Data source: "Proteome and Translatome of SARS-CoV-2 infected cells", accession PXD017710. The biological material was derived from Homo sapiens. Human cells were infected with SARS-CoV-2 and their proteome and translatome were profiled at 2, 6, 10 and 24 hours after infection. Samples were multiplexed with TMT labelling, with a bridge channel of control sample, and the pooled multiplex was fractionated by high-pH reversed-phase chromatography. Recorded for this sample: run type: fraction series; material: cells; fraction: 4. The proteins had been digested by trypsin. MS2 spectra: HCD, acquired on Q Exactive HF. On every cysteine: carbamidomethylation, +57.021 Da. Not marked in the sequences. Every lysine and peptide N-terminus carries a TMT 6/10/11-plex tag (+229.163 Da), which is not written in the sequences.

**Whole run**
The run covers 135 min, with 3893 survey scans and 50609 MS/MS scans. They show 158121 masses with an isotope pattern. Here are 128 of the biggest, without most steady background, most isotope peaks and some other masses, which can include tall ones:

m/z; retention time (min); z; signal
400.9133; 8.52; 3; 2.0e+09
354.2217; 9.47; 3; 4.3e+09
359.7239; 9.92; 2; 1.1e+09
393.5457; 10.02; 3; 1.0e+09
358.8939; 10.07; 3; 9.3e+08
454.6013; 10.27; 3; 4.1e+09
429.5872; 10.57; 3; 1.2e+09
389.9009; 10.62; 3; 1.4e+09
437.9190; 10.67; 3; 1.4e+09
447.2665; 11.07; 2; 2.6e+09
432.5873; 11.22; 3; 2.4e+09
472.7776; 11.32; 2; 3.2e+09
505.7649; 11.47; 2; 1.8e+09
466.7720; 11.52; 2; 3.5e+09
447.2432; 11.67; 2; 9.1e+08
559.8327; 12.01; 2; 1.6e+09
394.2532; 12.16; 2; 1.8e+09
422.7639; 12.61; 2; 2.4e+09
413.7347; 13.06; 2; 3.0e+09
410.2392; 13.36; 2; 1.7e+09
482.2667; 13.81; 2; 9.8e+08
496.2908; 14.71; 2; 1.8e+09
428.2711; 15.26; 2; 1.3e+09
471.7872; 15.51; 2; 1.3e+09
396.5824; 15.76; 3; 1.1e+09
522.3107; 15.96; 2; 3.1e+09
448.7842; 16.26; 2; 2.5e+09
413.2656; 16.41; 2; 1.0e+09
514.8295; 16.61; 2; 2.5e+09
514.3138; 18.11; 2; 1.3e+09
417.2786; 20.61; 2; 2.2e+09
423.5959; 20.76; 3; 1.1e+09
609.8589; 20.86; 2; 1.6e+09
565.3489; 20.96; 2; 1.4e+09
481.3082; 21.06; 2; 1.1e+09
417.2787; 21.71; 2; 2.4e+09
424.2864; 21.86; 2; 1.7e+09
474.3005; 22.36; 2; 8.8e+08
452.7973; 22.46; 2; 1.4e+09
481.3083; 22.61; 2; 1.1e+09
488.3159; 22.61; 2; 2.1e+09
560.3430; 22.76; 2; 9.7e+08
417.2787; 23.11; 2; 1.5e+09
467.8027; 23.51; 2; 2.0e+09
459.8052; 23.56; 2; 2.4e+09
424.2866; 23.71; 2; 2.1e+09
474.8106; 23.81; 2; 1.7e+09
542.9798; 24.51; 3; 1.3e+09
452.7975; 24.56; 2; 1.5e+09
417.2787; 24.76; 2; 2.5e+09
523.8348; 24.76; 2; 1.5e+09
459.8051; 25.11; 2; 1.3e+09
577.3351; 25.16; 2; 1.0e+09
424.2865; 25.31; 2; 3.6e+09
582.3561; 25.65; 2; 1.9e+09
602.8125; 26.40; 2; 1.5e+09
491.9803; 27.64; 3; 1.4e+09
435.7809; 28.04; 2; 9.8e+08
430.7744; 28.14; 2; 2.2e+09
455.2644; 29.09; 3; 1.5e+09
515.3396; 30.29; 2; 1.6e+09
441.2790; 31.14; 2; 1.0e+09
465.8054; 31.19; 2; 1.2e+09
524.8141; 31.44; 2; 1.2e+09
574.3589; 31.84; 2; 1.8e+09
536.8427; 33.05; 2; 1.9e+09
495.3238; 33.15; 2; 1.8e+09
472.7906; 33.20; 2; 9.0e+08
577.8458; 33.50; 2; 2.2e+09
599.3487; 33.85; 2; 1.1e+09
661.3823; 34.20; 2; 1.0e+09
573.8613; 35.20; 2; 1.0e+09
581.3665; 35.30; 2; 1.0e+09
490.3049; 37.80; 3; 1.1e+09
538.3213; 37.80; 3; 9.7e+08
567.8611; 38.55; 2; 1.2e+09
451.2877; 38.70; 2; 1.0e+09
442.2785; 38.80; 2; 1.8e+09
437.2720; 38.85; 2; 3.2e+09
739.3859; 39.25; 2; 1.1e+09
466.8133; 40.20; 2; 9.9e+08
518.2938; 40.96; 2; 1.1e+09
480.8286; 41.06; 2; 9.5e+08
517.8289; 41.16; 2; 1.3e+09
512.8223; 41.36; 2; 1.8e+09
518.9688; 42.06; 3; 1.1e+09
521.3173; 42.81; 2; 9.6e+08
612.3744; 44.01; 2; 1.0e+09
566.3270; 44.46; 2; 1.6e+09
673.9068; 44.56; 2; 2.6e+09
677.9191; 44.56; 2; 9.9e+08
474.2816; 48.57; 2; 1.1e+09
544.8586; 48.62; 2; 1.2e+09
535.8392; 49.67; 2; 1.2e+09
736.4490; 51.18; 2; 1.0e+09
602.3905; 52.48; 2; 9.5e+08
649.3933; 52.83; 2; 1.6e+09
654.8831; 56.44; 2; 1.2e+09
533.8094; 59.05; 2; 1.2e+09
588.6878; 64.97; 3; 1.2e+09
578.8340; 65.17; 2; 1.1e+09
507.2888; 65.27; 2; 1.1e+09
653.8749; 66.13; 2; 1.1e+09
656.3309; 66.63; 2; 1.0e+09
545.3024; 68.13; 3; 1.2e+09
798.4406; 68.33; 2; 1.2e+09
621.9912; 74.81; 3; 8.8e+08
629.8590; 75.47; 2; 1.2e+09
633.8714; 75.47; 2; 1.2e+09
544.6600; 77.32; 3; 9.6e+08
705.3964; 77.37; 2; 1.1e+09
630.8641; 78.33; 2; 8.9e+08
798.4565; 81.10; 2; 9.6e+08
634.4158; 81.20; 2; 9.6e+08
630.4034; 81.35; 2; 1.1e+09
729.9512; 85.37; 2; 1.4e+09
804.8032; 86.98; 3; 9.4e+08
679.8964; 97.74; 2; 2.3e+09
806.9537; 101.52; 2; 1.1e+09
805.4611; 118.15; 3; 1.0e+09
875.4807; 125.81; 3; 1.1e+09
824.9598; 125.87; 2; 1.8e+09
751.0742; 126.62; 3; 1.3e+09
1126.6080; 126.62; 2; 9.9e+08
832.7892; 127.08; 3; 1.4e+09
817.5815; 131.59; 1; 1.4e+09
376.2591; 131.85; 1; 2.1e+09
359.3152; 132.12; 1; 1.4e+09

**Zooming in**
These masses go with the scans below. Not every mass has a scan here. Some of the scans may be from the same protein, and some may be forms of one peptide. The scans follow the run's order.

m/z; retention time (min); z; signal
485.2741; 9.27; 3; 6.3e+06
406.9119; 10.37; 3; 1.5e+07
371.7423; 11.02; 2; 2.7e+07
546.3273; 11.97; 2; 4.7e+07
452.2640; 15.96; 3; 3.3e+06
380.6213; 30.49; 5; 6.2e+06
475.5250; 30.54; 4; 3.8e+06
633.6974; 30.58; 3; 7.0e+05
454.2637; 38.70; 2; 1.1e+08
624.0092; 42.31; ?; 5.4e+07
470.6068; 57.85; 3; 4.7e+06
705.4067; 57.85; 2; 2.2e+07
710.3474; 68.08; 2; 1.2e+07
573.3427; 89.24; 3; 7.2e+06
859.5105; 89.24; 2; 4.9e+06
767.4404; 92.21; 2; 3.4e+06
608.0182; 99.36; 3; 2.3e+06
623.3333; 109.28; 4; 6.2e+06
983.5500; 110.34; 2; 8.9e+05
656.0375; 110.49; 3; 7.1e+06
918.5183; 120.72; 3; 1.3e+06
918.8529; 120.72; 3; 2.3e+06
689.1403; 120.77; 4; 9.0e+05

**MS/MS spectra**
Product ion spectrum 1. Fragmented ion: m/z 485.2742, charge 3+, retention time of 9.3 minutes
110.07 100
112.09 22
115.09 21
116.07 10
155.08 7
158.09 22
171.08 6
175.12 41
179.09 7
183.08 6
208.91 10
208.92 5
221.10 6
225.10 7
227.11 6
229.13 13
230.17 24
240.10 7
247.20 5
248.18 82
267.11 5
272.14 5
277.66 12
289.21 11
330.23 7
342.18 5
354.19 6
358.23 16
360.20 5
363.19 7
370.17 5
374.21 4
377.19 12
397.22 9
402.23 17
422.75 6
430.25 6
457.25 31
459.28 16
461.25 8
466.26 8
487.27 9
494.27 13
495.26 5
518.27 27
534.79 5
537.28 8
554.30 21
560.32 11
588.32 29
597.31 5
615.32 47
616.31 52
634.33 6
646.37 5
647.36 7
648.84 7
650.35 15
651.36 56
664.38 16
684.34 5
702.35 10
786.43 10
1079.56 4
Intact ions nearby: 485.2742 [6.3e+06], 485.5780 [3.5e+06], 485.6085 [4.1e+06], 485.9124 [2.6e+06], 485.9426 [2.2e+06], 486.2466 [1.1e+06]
Putative peptide: QTTSRPPPAGGR - firm
Annotated peaks:
imm R-NH3	112.09
y_1-NH3	158.09
y_1	175.12
y_5++	229.13
tag ion	230.17
y_3-NH3	272.14
y_6++	277.66
a_1	330.23
b_1	358.23
y_4	360.20
b_5++	402.23
y_5	457.25
b_2	459.28
y_6-NH3	537.28
y_6	554.30
b_3	560.32
y_7-NH3	634.33
b_4	647.36
y_7	651.36
b_5-NH3	786.43
y_11-NH3	1079.56

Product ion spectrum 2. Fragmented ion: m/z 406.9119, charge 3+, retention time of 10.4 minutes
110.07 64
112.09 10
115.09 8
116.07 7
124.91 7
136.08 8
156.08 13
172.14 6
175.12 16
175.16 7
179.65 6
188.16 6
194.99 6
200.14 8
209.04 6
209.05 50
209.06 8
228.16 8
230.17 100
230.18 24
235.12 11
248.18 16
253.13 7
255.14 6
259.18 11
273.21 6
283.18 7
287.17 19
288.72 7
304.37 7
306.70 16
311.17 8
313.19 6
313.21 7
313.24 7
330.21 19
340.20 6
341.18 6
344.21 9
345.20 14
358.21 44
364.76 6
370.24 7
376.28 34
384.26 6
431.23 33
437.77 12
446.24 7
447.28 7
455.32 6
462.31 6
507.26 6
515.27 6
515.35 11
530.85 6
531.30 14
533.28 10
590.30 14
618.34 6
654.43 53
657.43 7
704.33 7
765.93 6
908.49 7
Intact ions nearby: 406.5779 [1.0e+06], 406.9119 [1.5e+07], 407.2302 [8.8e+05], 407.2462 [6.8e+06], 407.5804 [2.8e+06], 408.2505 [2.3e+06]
Putative peptide: DTSGPRK - fair
Annotated peaks:
imm R-NH3	112.09
tag ion	230.17
y_3-NH3++	306.70
b_1	345.20
y_1	376.28
y_6++	437.77
b_2	446.24
b_3-H2O	515.27
y_2-NH3	515.35
b_3	533.28
b_4	590.30

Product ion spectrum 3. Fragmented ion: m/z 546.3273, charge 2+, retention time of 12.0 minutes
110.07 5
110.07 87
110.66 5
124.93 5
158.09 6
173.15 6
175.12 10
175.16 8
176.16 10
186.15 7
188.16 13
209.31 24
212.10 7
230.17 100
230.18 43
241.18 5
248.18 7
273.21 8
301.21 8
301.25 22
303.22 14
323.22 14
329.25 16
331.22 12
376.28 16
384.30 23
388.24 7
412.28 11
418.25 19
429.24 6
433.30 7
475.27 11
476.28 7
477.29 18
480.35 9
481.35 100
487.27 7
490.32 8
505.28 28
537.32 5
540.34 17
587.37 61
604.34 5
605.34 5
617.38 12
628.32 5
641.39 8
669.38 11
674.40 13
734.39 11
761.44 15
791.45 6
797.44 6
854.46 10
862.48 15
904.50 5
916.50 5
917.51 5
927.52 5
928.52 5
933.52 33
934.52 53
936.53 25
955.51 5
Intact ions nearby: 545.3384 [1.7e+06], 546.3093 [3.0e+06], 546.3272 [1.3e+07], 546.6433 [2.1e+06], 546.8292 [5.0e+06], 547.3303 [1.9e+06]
Putative peptide: TSSPGGK - firm
Annotated peaks:
internal-PGG	212.10
tag ion	230.17
a_1	303.22
b_1	331.22
y_1	376.28
b_2	418.25
y_2	433.30
a_3	477.29
b_3-H2O	487.27
y_3	490.32
b_3	505.28
parent-H2O++	537.32
y_4	587.37
y_5	674.40
y_6	761.44

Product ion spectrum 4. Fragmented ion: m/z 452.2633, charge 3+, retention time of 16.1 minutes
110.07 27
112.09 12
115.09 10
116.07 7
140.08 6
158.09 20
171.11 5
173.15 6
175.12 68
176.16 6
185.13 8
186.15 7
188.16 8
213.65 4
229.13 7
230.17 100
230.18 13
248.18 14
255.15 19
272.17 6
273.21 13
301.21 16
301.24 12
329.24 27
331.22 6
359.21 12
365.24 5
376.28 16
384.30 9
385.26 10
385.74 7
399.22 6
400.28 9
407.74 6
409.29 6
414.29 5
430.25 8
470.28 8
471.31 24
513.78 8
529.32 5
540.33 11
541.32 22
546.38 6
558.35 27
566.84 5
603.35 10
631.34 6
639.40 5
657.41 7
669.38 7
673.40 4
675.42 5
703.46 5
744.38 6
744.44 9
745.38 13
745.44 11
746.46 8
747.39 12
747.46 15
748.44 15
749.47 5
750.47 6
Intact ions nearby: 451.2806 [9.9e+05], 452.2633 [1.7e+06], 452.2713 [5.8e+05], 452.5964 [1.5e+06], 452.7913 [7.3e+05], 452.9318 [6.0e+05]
Putative peptide: VPDQGAAGVRR - firm
Annotated peaks:
imm R-NH3	112.09
y_1-NH3	158.09
y_1	175.12
tag ion	230.17
a_1	301.24
b_1	329.24
y_2	331.22
y_8-NH3++	399.22
y_8++	407.74
y_4-NH3	470.28
y_10++	513.78
b_3	541.32
y_5	558.35
b_4	669.38

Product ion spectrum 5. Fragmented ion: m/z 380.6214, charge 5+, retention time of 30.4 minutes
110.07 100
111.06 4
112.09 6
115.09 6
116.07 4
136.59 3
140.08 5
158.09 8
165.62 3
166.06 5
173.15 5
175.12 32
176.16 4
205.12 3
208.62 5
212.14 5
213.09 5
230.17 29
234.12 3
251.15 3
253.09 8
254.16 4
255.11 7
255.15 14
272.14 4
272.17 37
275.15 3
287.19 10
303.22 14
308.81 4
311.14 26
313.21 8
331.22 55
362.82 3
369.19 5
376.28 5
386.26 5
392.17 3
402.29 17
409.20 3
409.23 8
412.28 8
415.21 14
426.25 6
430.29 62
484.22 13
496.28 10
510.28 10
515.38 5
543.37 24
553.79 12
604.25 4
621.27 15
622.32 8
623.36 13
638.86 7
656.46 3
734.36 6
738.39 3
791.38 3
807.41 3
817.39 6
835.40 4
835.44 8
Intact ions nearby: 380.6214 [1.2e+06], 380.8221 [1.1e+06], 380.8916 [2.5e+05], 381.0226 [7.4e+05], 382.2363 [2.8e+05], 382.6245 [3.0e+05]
Putative peptide: TVIIHDRPDITHPR - firm
Annotated peaks:
imm H	110.07
imm R-NH3	112.09
y_2++	136.59
y_1-NH3	158.09
y_1	175.12
y_3++	205.12
internal-PD	213.09
tag ion	230.17
internal-IH	251.15
internal-HD	253.09
y_2-H2O	254.16
y_2-NH3	255.15
internal-DR	272.14
y_2	272.17
a_1	303.22
b_1	331.22
internal-DRP	369.19
a_2	402.29
internal-HDR	409.20
y_3	409.23
b_2-H2O	412.28
y_10+++	415.21
b_9+++	426.25
b_2	430.29
internal-DRPD	484.22
y_8++	496.28
y_4	510.28
a_3	515.38
b_3	543.37
y_9++	553.79
y_10++	622.32
y_5	623.36
b_9++	638.86
b_4	656.46
y_6	738.39
y_7	835.44

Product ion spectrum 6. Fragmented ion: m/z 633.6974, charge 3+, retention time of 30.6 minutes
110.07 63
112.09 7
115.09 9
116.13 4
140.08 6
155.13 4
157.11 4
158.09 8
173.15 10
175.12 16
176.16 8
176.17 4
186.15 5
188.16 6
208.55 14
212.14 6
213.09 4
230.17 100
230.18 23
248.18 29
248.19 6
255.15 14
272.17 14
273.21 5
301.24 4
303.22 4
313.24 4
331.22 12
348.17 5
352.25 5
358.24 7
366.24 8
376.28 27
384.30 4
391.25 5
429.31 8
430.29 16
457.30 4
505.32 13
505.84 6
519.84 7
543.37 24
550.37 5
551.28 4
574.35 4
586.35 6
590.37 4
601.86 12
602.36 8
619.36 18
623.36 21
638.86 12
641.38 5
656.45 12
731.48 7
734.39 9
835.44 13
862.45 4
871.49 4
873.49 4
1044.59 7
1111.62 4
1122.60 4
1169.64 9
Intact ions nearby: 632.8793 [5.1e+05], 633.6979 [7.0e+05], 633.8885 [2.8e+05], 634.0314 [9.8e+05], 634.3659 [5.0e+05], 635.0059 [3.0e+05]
The same neutral mass as scan 5, at another charge and at about the same time. Recurring here: scan 5's b_2, b_3, b_4, b_9++, y_1, y_2, y_5 and y_7.
Putative peptide: TVIIHDRPDITHPR - firm
Annotated peaks:
imm H	110.07
imm R-NH3	112.09
y_1-H2O	157.11
y_1-NH3	158.09
y_1	175.12
tag ion	230.17
y_2-NH3	255.15
y_2	272.17
a_1	303.22
b_1	331.22
b_2	430.29
b_3	543.37
y_5	623.36
b_9++	638.86
b_4	656.45
y_7	835.44

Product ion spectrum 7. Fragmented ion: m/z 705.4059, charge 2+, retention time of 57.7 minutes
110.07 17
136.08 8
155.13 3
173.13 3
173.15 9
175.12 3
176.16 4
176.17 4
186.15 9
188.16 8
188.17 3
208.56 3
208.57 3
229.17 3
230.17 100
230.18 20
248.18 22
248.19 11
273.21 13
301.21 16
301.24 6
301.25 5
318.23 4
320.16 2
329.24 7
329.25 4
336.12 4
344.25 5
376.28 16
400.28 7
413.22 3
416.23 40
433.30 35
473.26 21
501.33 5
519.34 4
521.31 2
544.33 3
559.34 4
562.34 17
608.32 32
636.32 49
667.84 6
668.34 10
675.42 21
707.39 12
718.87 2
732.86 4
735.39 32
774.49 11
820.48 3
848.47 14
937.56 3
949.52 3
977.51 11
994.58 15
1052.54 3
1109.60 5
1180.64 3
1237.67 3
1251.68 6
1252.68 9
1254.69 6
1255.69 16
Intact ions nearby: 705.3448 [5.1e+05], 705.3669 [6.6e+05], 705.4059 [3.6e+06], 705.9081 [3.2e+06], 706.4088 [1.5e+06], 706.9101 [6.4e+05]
Putative peptide: ADGYVLEGK - firm
Annotated peaks:
imm Y	136.08
tag ion	230.17
a_1	273.21
b_1	301.21
internal-GYV	320.16
internal-DGY	336.12
y_1	376.28
b_2	416.23
y_2	433.30
b_3	473.26
y_3-H2O	544.33
y_3	562.34
a_4	608.32
b_4	636.32
y_4	675.42
a_5	707.39
b_5	735.39
y_5	774.49
a_6	820.48
b_6	848.47
y_6	937.56
a_7	949.52
b_7	977.51
y_7	994.58
y_8	1109.60

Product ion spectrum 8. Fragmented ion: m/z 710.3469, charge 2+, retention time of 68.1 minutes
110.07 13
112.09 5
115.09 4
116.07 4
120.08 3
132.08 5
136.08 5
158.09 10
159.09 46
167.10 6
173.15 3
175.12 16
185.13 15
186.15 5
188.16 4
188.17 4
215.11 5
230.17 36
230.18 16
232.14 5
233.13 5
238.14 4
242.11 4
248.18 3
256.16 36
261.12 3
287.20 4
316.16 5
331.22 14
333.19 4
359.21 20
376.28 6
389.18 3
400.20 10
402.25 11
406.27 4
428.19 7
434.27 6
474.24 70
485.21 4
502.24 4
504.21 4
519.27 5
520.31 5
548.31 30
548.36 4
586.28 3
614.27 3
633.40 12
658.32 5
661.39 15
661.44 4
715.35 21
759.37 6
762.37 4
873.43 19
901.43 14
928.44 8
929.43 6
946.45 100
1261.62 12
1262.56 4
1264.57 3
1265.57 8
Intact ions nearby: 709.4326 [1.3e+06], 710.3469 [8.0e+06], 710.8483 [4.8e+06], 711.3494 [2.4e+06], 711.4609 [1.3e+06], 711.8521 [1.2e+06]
Putative peptide: EDPSGWWTGR - firm
Annotated peaks:
imm R-NH3	112.09
y_1-NH3	158.09
imm W	159.09
y_1	175.12
y_2-NH3	215.11
tag ion	230.17
y_2	232.14
internal-PSG	242.11
y_3-NH3	316.16
a_1	331.22
y_3	333.19
b_1	359.21
internal-PSGW	428.19
b_2	474.24
y_4-NH3	502.24
y_4	519.27
internal-PSGWW	614.27
b_4	658.32
b_5	715.35
y_6	762.37
a_6	873.43
b_6	901.43
y_8-H2O	928.44
y_8-NH3	929.43
y_8	946.45

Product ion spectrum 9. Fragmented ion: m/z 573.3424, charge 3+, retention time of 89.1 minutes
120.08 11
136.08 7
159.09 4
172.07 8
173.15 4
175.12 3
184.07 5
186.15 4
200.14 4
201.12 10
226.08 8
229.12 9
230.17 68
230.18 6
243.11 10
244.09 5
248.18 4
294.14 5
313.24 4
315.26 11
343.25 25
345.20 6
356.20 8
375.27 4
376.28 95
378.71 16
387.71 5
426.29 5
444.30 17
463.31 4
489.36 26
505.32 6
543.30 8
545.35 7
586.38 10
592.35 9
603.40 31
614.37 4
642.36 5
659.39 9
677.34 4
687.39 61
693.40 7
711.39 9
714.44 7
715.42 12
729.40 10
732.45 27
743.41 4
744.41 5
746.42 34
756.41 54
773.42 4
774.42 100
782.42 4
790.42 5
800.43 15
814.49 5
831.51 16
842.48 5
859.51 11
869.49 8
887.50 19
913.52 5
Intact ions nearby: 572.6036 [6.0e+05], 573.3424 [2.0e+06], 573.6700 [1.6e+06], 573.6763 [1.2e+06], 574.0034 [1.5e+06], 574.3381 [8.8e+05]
Putative peptide: ITENSIVENLK - firm
Annotated peaks:
internal-SI	201.12
internal-EN-H2O	226.08
internal-VE	229.12
tag ion	230.17
internal-EN	244.09
a_1	315.26
b_1	343.25
y_1	376.28
b_2-H2O	426.29
b_2	444.30
y_2	489.36
a_3	545.35
y_3-NH3	586.38
y_3	603.40
a_4	659.39
b_4	687.39
y_4-H2O	714.44
y_4-NH3	715.42
y_4	732.45
a_5	746.42
b_5-H2O	756.41
b_5	774.42
y_5-NH3	814.49
y_5	831.51
parent++	859.51
b_6-H2O	869.49
b_6	887.50

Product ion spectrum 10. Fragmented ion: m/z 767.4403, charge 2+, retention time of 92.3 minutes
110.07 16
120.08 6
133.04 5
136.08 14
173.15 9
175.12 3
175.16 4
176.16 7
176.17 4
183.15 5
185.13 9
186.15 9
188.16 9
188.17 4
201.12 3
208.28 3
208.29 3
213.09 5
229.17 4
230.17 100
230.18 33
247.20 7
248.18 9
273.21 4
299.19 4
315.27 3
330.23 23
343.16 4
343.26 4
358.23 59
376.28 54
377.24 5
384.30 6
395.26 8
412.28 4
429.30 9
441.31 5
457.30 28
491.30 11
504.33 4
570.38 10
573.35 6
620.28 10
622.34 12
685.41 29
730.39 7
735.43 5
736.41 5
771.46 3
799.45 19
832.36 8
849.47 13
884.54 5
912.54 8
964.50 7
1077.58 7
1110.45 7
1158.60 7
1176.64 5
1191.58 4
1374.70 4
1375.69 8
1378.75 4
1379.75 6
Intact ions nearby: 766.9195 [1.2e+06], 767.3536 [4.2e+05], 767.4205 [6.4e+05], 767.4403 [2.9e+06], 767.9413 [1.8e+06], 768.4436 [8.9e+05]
Putative peptide: QVLDNLMDK - firm
Annotated peaks:
tag ion	230.17
a_1	330.23
internal-LDN	343.16
b_1	358.23
y_1	376.28
a_2	429.30
b_2	457.30
y_2	491.30
b_3	570.38
y_3	622.34
b_4	685.41
y_4	735.43
a_5	771.46
b_5	799.45
y_5	849.47
a_6	884.54
b_6	912.54
y_6	964.50
y_7	1077.58
b_8	1158.60
y_8	1176.64

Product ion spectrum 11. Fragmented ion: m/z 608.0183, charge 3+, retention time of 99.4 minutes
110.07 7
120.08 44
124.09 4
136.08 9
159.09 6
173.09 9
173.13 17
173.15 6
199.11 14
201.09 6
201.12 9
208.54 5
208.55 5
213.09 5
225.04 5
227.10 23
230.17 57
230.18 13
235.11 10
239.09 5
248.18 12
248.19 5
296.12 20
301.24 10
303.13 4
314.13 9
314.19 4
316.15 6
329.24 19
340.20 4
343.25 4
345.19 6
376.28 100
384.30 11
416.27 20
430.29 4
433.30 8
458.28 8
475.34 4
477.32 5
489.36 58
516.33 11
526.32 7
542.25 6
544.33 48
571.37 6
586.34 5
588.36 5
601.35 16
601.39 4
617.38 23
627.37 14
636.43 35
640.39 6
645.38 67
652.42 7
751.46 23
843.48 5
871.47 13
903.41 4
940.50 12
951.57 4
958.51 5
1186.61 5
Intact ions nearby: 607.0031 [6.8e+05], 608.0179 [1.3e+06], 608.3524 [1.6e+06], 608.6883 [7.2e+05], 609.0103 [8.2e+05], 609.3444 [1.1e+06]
Putative peptide: VSQTPESLDFLK - firm
Annotated peaks:
imm F	120.08
internal-SL-CO	173.13
internal-TP	199.11
internal-SL	201.12
internal-PE	227.10
tag ion	230.17
internal-PES-H2O	296.12
a_1	301.24
internal-PES	314.13
internal-SLD	316.15
b_1	329.24
y_1	376.28
b_2	416.27
y_2	489.36
a_3	516.33
b_3-H2O	526.32
internal-PESLD	542.25
b_3	544.33
a_4	617.38
b_4-H2O	627.37
y_3	636.43
b_4	645.38
y_4	751.46
a_6	843.48
b_6	871.47
b_7-H2O	940.50
y_6	951.57
b_7	958.51
b_9	1186.61

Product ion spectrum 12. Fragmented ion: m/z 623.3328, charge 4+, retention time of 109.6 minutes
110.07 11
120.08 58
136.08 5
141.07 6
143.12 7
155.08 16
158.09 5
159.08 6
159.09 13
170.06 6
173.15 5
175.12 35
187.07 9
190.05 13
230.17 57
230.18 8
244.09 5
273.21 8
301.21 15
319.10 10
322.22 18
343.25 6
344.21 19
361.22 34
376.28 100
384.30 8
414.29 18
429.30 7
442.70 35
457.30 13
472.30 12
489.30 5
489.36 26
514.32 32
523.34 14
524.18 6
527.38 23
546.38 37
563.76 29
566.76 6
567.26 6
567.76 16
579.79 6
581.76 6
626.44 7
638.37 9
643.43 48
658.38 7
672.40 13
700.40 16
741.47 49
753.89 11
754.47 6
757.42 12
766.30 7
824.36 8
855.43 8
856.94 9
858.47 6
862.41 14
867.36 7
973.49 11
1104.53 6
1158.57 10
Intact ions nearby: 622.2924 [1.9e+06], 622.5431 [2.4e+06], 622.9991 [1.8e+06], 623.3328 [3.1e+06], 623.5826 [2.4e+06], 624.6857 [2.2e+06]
Putative peptide: NIGWGTDQGIGGFGEEPGIK - firm
Annotated peaks:
imm F	120.08
internal-GT-H2O	141.07
internal-PG	155.08
internal-GT	159.08
imm W	159.09
internal-GE	187.07
tag ion	230.17
internal-DQ	244.09
y_4++	322.22
b_1	344.21
y_1	376.28
a_2	429.30
b_2	457.30
y_2	489.36
b_3	514.32
y_3	546.38
y_4	643.43
a_4	672.40
b_4	700.40
y_5-H2O	754.47
b_5	757.42
b_6	858.47
b_7	973.49
b_9	1158.57

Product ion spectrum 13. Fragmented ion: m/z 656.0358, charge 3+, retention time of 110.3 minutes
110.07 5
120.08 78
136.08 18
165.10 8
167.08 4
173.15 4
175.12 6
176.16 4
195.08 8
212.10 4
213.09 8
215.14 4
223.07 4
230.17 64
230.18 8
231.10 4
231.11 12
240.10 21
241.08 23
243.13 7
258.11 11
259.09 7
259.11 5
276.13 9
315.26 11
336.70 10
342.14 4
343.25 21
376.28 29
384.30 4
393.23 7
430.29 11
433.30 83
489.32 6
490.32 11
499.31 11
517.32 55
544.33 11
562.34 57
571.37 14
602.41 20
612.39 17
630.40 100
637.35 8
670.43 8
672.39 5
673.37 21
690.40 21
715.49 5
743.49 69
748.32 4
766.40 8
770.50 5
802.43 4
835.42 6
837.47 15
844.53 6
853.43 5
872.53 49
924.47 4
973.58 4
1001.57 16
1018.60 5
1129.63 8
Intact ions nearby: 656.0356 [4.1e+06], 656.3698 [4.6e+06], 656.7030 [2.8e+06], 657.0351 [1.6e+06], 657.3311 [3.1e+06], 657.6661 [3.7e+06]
Putative peptide: ISSLLEEQFQQ[+0.9840]GK - firm
Annotated peaks:
imm F	120.08
internal-LE-CO	215.14
tag ion	230.17
internal-EE-CO	231.10
internal-EQ-H2O	240.10
internal-EE-H2O	241.08
internal-LE	243.13
internal-EQ	258.11
internal-EE	259.09
internal-QF	276.13
a_1	315.26
b_1	343.25
y_1	376.28
b_2	430.29
y_2	433.30
a_3	489.32
b_3-H2O	499.31
b_3	517.32
y_3-H2O	544.33
y_3	562.34
a_4	602.41
b_4-H2O	612.39
b_4	630.40
y_4-H2O	672.39
y_4-NH3	673.37
y_4	690.40
a_5	715.49
b_5	743.49
y_5	837.47
a_6	844.53
b_6	872.53
a_7	973.58
b_7	1001.57
b_8	1129.63

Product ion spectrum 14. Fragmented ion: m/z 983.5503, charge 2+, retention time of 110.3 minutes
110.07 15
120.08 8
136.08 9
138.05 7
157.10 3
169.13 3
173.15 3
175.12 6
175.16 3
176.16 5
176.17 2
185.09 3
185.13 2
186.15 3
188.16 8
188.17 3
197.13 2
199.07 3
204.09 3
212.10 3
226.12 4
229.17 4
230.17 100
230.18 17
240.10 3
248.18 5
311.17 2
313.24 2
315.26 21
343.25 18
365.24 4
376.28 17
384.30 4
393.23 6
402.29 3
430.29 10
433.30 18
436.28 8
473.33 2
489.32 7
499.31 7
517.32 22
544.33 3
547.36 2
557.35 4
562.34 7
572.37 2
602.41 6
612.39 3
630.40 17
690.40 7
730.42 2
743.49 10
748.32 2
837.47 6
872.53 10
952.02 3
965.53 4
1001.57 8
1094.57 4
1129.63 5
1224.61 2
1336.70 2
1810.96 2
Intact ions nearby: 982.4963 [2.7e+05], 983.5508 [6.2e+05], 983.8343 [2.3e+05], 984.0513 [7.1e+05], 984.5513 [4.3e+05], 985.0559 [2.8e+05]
The same neutral mass as scan 13, at another charge and at about the same time. Recurring here: that scan's b_6, b_7, b_8, y_1, y_2, y_3, y_4 and y_5.
Putative peptide: ISSLLEEQFQQ[+0.9840]GK - firm
Annotated peaks:
imm F	120.08
tag ion	230.17
a_1	315.26
b_1	343.25
y_1	376.28
a_2	402.29
b_2	430.29
y_2	433.30
a_3	489.32
b_3-H2O	499.31
b_3	517.32
y_3-H2O	544.33
y_3	562.34
a_4	602.41
b_4-H2O	612.39
b_4	630.40
y_4	690.40
b_5	743.49
y_5	837.47
b_6	872.53
y_6	965.53
b_7	1001.57
y_7	1094.57
b_8	1129.63
y_9	1336.70

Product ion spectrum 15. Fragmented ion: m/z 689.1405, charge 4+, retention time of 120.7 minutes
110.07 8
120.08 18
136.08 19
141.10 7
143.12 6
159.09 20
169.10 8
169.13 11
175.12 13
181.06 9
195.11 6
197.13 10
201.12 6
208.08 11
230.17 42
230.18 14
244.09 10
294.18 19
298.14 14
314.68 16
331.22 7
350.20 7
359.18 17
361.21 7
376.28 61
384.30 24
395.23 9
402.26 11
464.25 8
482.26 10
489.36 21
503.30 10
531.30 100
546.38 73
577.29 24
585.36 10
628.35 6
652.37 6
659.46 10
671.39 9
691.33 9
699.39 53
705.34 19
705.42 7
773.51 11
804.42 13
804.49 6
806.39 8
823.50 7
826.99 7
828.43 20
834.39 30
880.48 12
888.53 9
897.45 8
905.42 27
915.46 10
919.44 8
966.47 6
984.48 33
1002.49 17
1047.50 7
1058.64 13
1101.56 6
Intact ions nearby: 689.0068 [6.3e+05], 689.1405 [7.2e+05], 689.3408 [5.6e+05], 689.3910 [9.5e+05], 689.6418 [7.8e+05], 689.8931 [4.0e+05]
Putative peptide: TAEPAESSVPPVTSIGIDNLGLK - firm
Annotated peaks:
internal-PA-CO	141.10
internal-PA	169.10
internal-VP-CO	169.13
internal-PP	195.11
internal-VP	197.13
internal-VT	201.12
tag ion	230.17
internal-VPP	294.18
internal-AEP	298.14
b_1	331.22
y_1	376.28
internal-PPVT	395.23
b_2	402.26
internal-PPVTS	482.26
y_2	489.36
a_3	503.30
b_3	531.30
y_3	546.38
b_4	628.35
y_4	659.46
a_5	671.39
b_5	699.39
y_5	773.51
y_14++	826.99
b_6	828.43
y_6	888.53
b_7-H2O	897.45
b_7	915.46
b_8-H2O	984.48
b_8	1002.49
y_8	1058.64
b_9	1101.56

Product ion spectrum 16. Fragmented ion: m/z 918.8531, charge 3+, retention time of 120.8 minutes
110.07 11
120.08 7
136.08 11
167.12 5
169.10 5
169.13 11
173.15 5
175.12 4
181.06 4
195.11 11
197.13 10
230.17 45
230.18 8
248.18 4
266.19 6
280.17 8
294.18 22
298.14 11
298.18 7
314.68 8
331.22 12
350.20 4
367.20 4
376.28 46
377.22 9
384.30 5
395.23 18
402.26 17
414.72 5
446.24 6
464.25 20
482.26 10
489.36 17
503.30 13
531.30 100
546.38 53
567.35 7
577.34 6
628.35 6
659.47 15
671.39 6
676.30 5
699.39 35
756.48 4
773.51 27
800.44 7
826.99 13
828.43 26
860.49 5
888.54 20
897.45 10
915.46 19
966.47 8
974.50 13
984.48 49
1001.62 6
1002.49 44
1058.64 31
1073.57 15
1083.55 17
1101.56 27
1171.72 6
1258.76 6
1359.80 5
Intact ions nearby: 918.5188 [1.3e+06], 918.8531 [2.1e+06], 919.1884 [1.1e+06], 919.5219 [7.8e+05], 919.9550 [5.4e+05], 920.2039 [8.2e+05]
Putative peptide: TAEPAESSVPPVTSIGIDNLGLK at M+1 - firm
Annotated peaks:
internal-PP-CO	167.12
internal-PA	169.10
internal-VP-CO	169.13
internal-PP	195.11
internal-VP	197.13
tag ion	230.17
internal-PVT-H2O	280.17
internal-VPP	294.18
internal-AEP	298.14
internal-PVT	298.18
b_1	331.22
y_1	376.28
internal-PPVT	395.23
b_2	402.26
internal-PPVTS	482.26
y_2	489.36
a_3	503.30
b_3	531.30
y_3	546.38
b_4	628.35
y_4	659.47
a_5	671.39
b_5	699.39
y_5-NH3	756.48
y_5	773.51
a_6	800.44
y_14++	826.99
b_6	828.43
y_6	888.54
b_7-H2O	897.45
b_7	915.46
a_8	974.50
b_8-H2O	984.48
y_7	1001.62
b_8	1002.49
y_8	1058.64
a_9	1073.57
b_9-H2O	1083.55
b_9	1101.56
y_9	1171.72
y_10	1258.76
y_11	1359.80

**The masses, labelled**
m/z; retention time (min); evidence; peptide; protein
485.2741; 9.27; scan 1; QTTSRPPPAGGR; MYO1E
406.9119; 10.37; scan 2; DTSGPRK (uncertain); SLTM, if the peptide is right
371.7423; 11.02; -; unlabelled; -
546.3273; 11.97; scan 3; TSSPGGK; RAPH1
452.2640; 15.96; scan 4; VPDQGAAGVRR; MYO1E
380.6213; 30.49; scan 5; TVIIHDRPDITHPR; SLTM
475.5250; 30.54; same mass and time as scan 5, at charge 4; TVIIHDRPDITHPR; SLTM
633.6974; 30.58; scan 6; TVIIHDRPDITHPR; SLTM
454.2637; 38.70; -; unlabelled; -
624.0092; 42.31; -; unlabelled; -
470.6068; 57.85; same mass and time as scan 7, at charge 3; ADGYVLEGK; RPS8
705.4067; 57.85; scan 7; ADGYVLEGK; RPS8
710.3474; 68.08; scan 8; EDPSGWWTGR; MYO1E
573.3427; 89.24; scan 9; ITENSIVENLK; MYO1E
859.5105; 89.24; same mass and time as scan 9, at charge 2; ITENSIVENLK; MYO1E
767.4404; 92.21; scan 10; QVLDNLMDK; RAPH1
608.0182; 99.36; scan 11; VSQTPESLDFLK; MYO1E
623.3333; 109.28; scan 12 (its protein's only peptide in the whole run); NIGWGTDQGIGGFGEEPGIK; IER3IP1 (rests on one peptide)
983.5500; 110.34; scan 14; ISSLLEEQFQQ[+0.9840]GK; RPS8
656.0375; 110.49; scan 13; ISSLLEEQFQQ[+0.9840]GK; RPS8
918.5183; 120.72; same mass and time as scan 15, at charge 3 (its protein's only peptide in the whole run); TAEPAESSVPPVTSIGIDNLGLK; SLC35F2 (rests on one peptide)
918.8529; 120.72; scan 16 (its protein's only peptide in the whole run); TAEPAESSVPPVTSIGIDNLGLK at M+1; SLC35F2 (rests on one peptide)
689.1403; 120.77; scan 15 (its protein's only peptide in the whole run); TAEPAESSVPPVTSIGIDNLGLK; SLC35F2 (rests on one peptide)

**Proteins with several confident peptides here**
- Scans 1, 4, 8, 9 and 11: 5 peptides of Unconventional myosin-Ie (MYO1E, Q12965). These scans cover residues 30-40, 1008-1042 and 1083-1092 of its 1108 residues.
- Scans 3 and 10: 2 peptides of Ras-associated and pleckstrin homology domains-containing protein 1 (RAPH1, Q70E73). These scans cover residues 295-303 and 963-969 of its 1250 residues.
- Scans 7, 13 and 14: 2 peptides of Small ribosomal subunit protein eS8 (RPS8, P62241). These scans cover residues 158-170 and 185-193 of its 208 residues.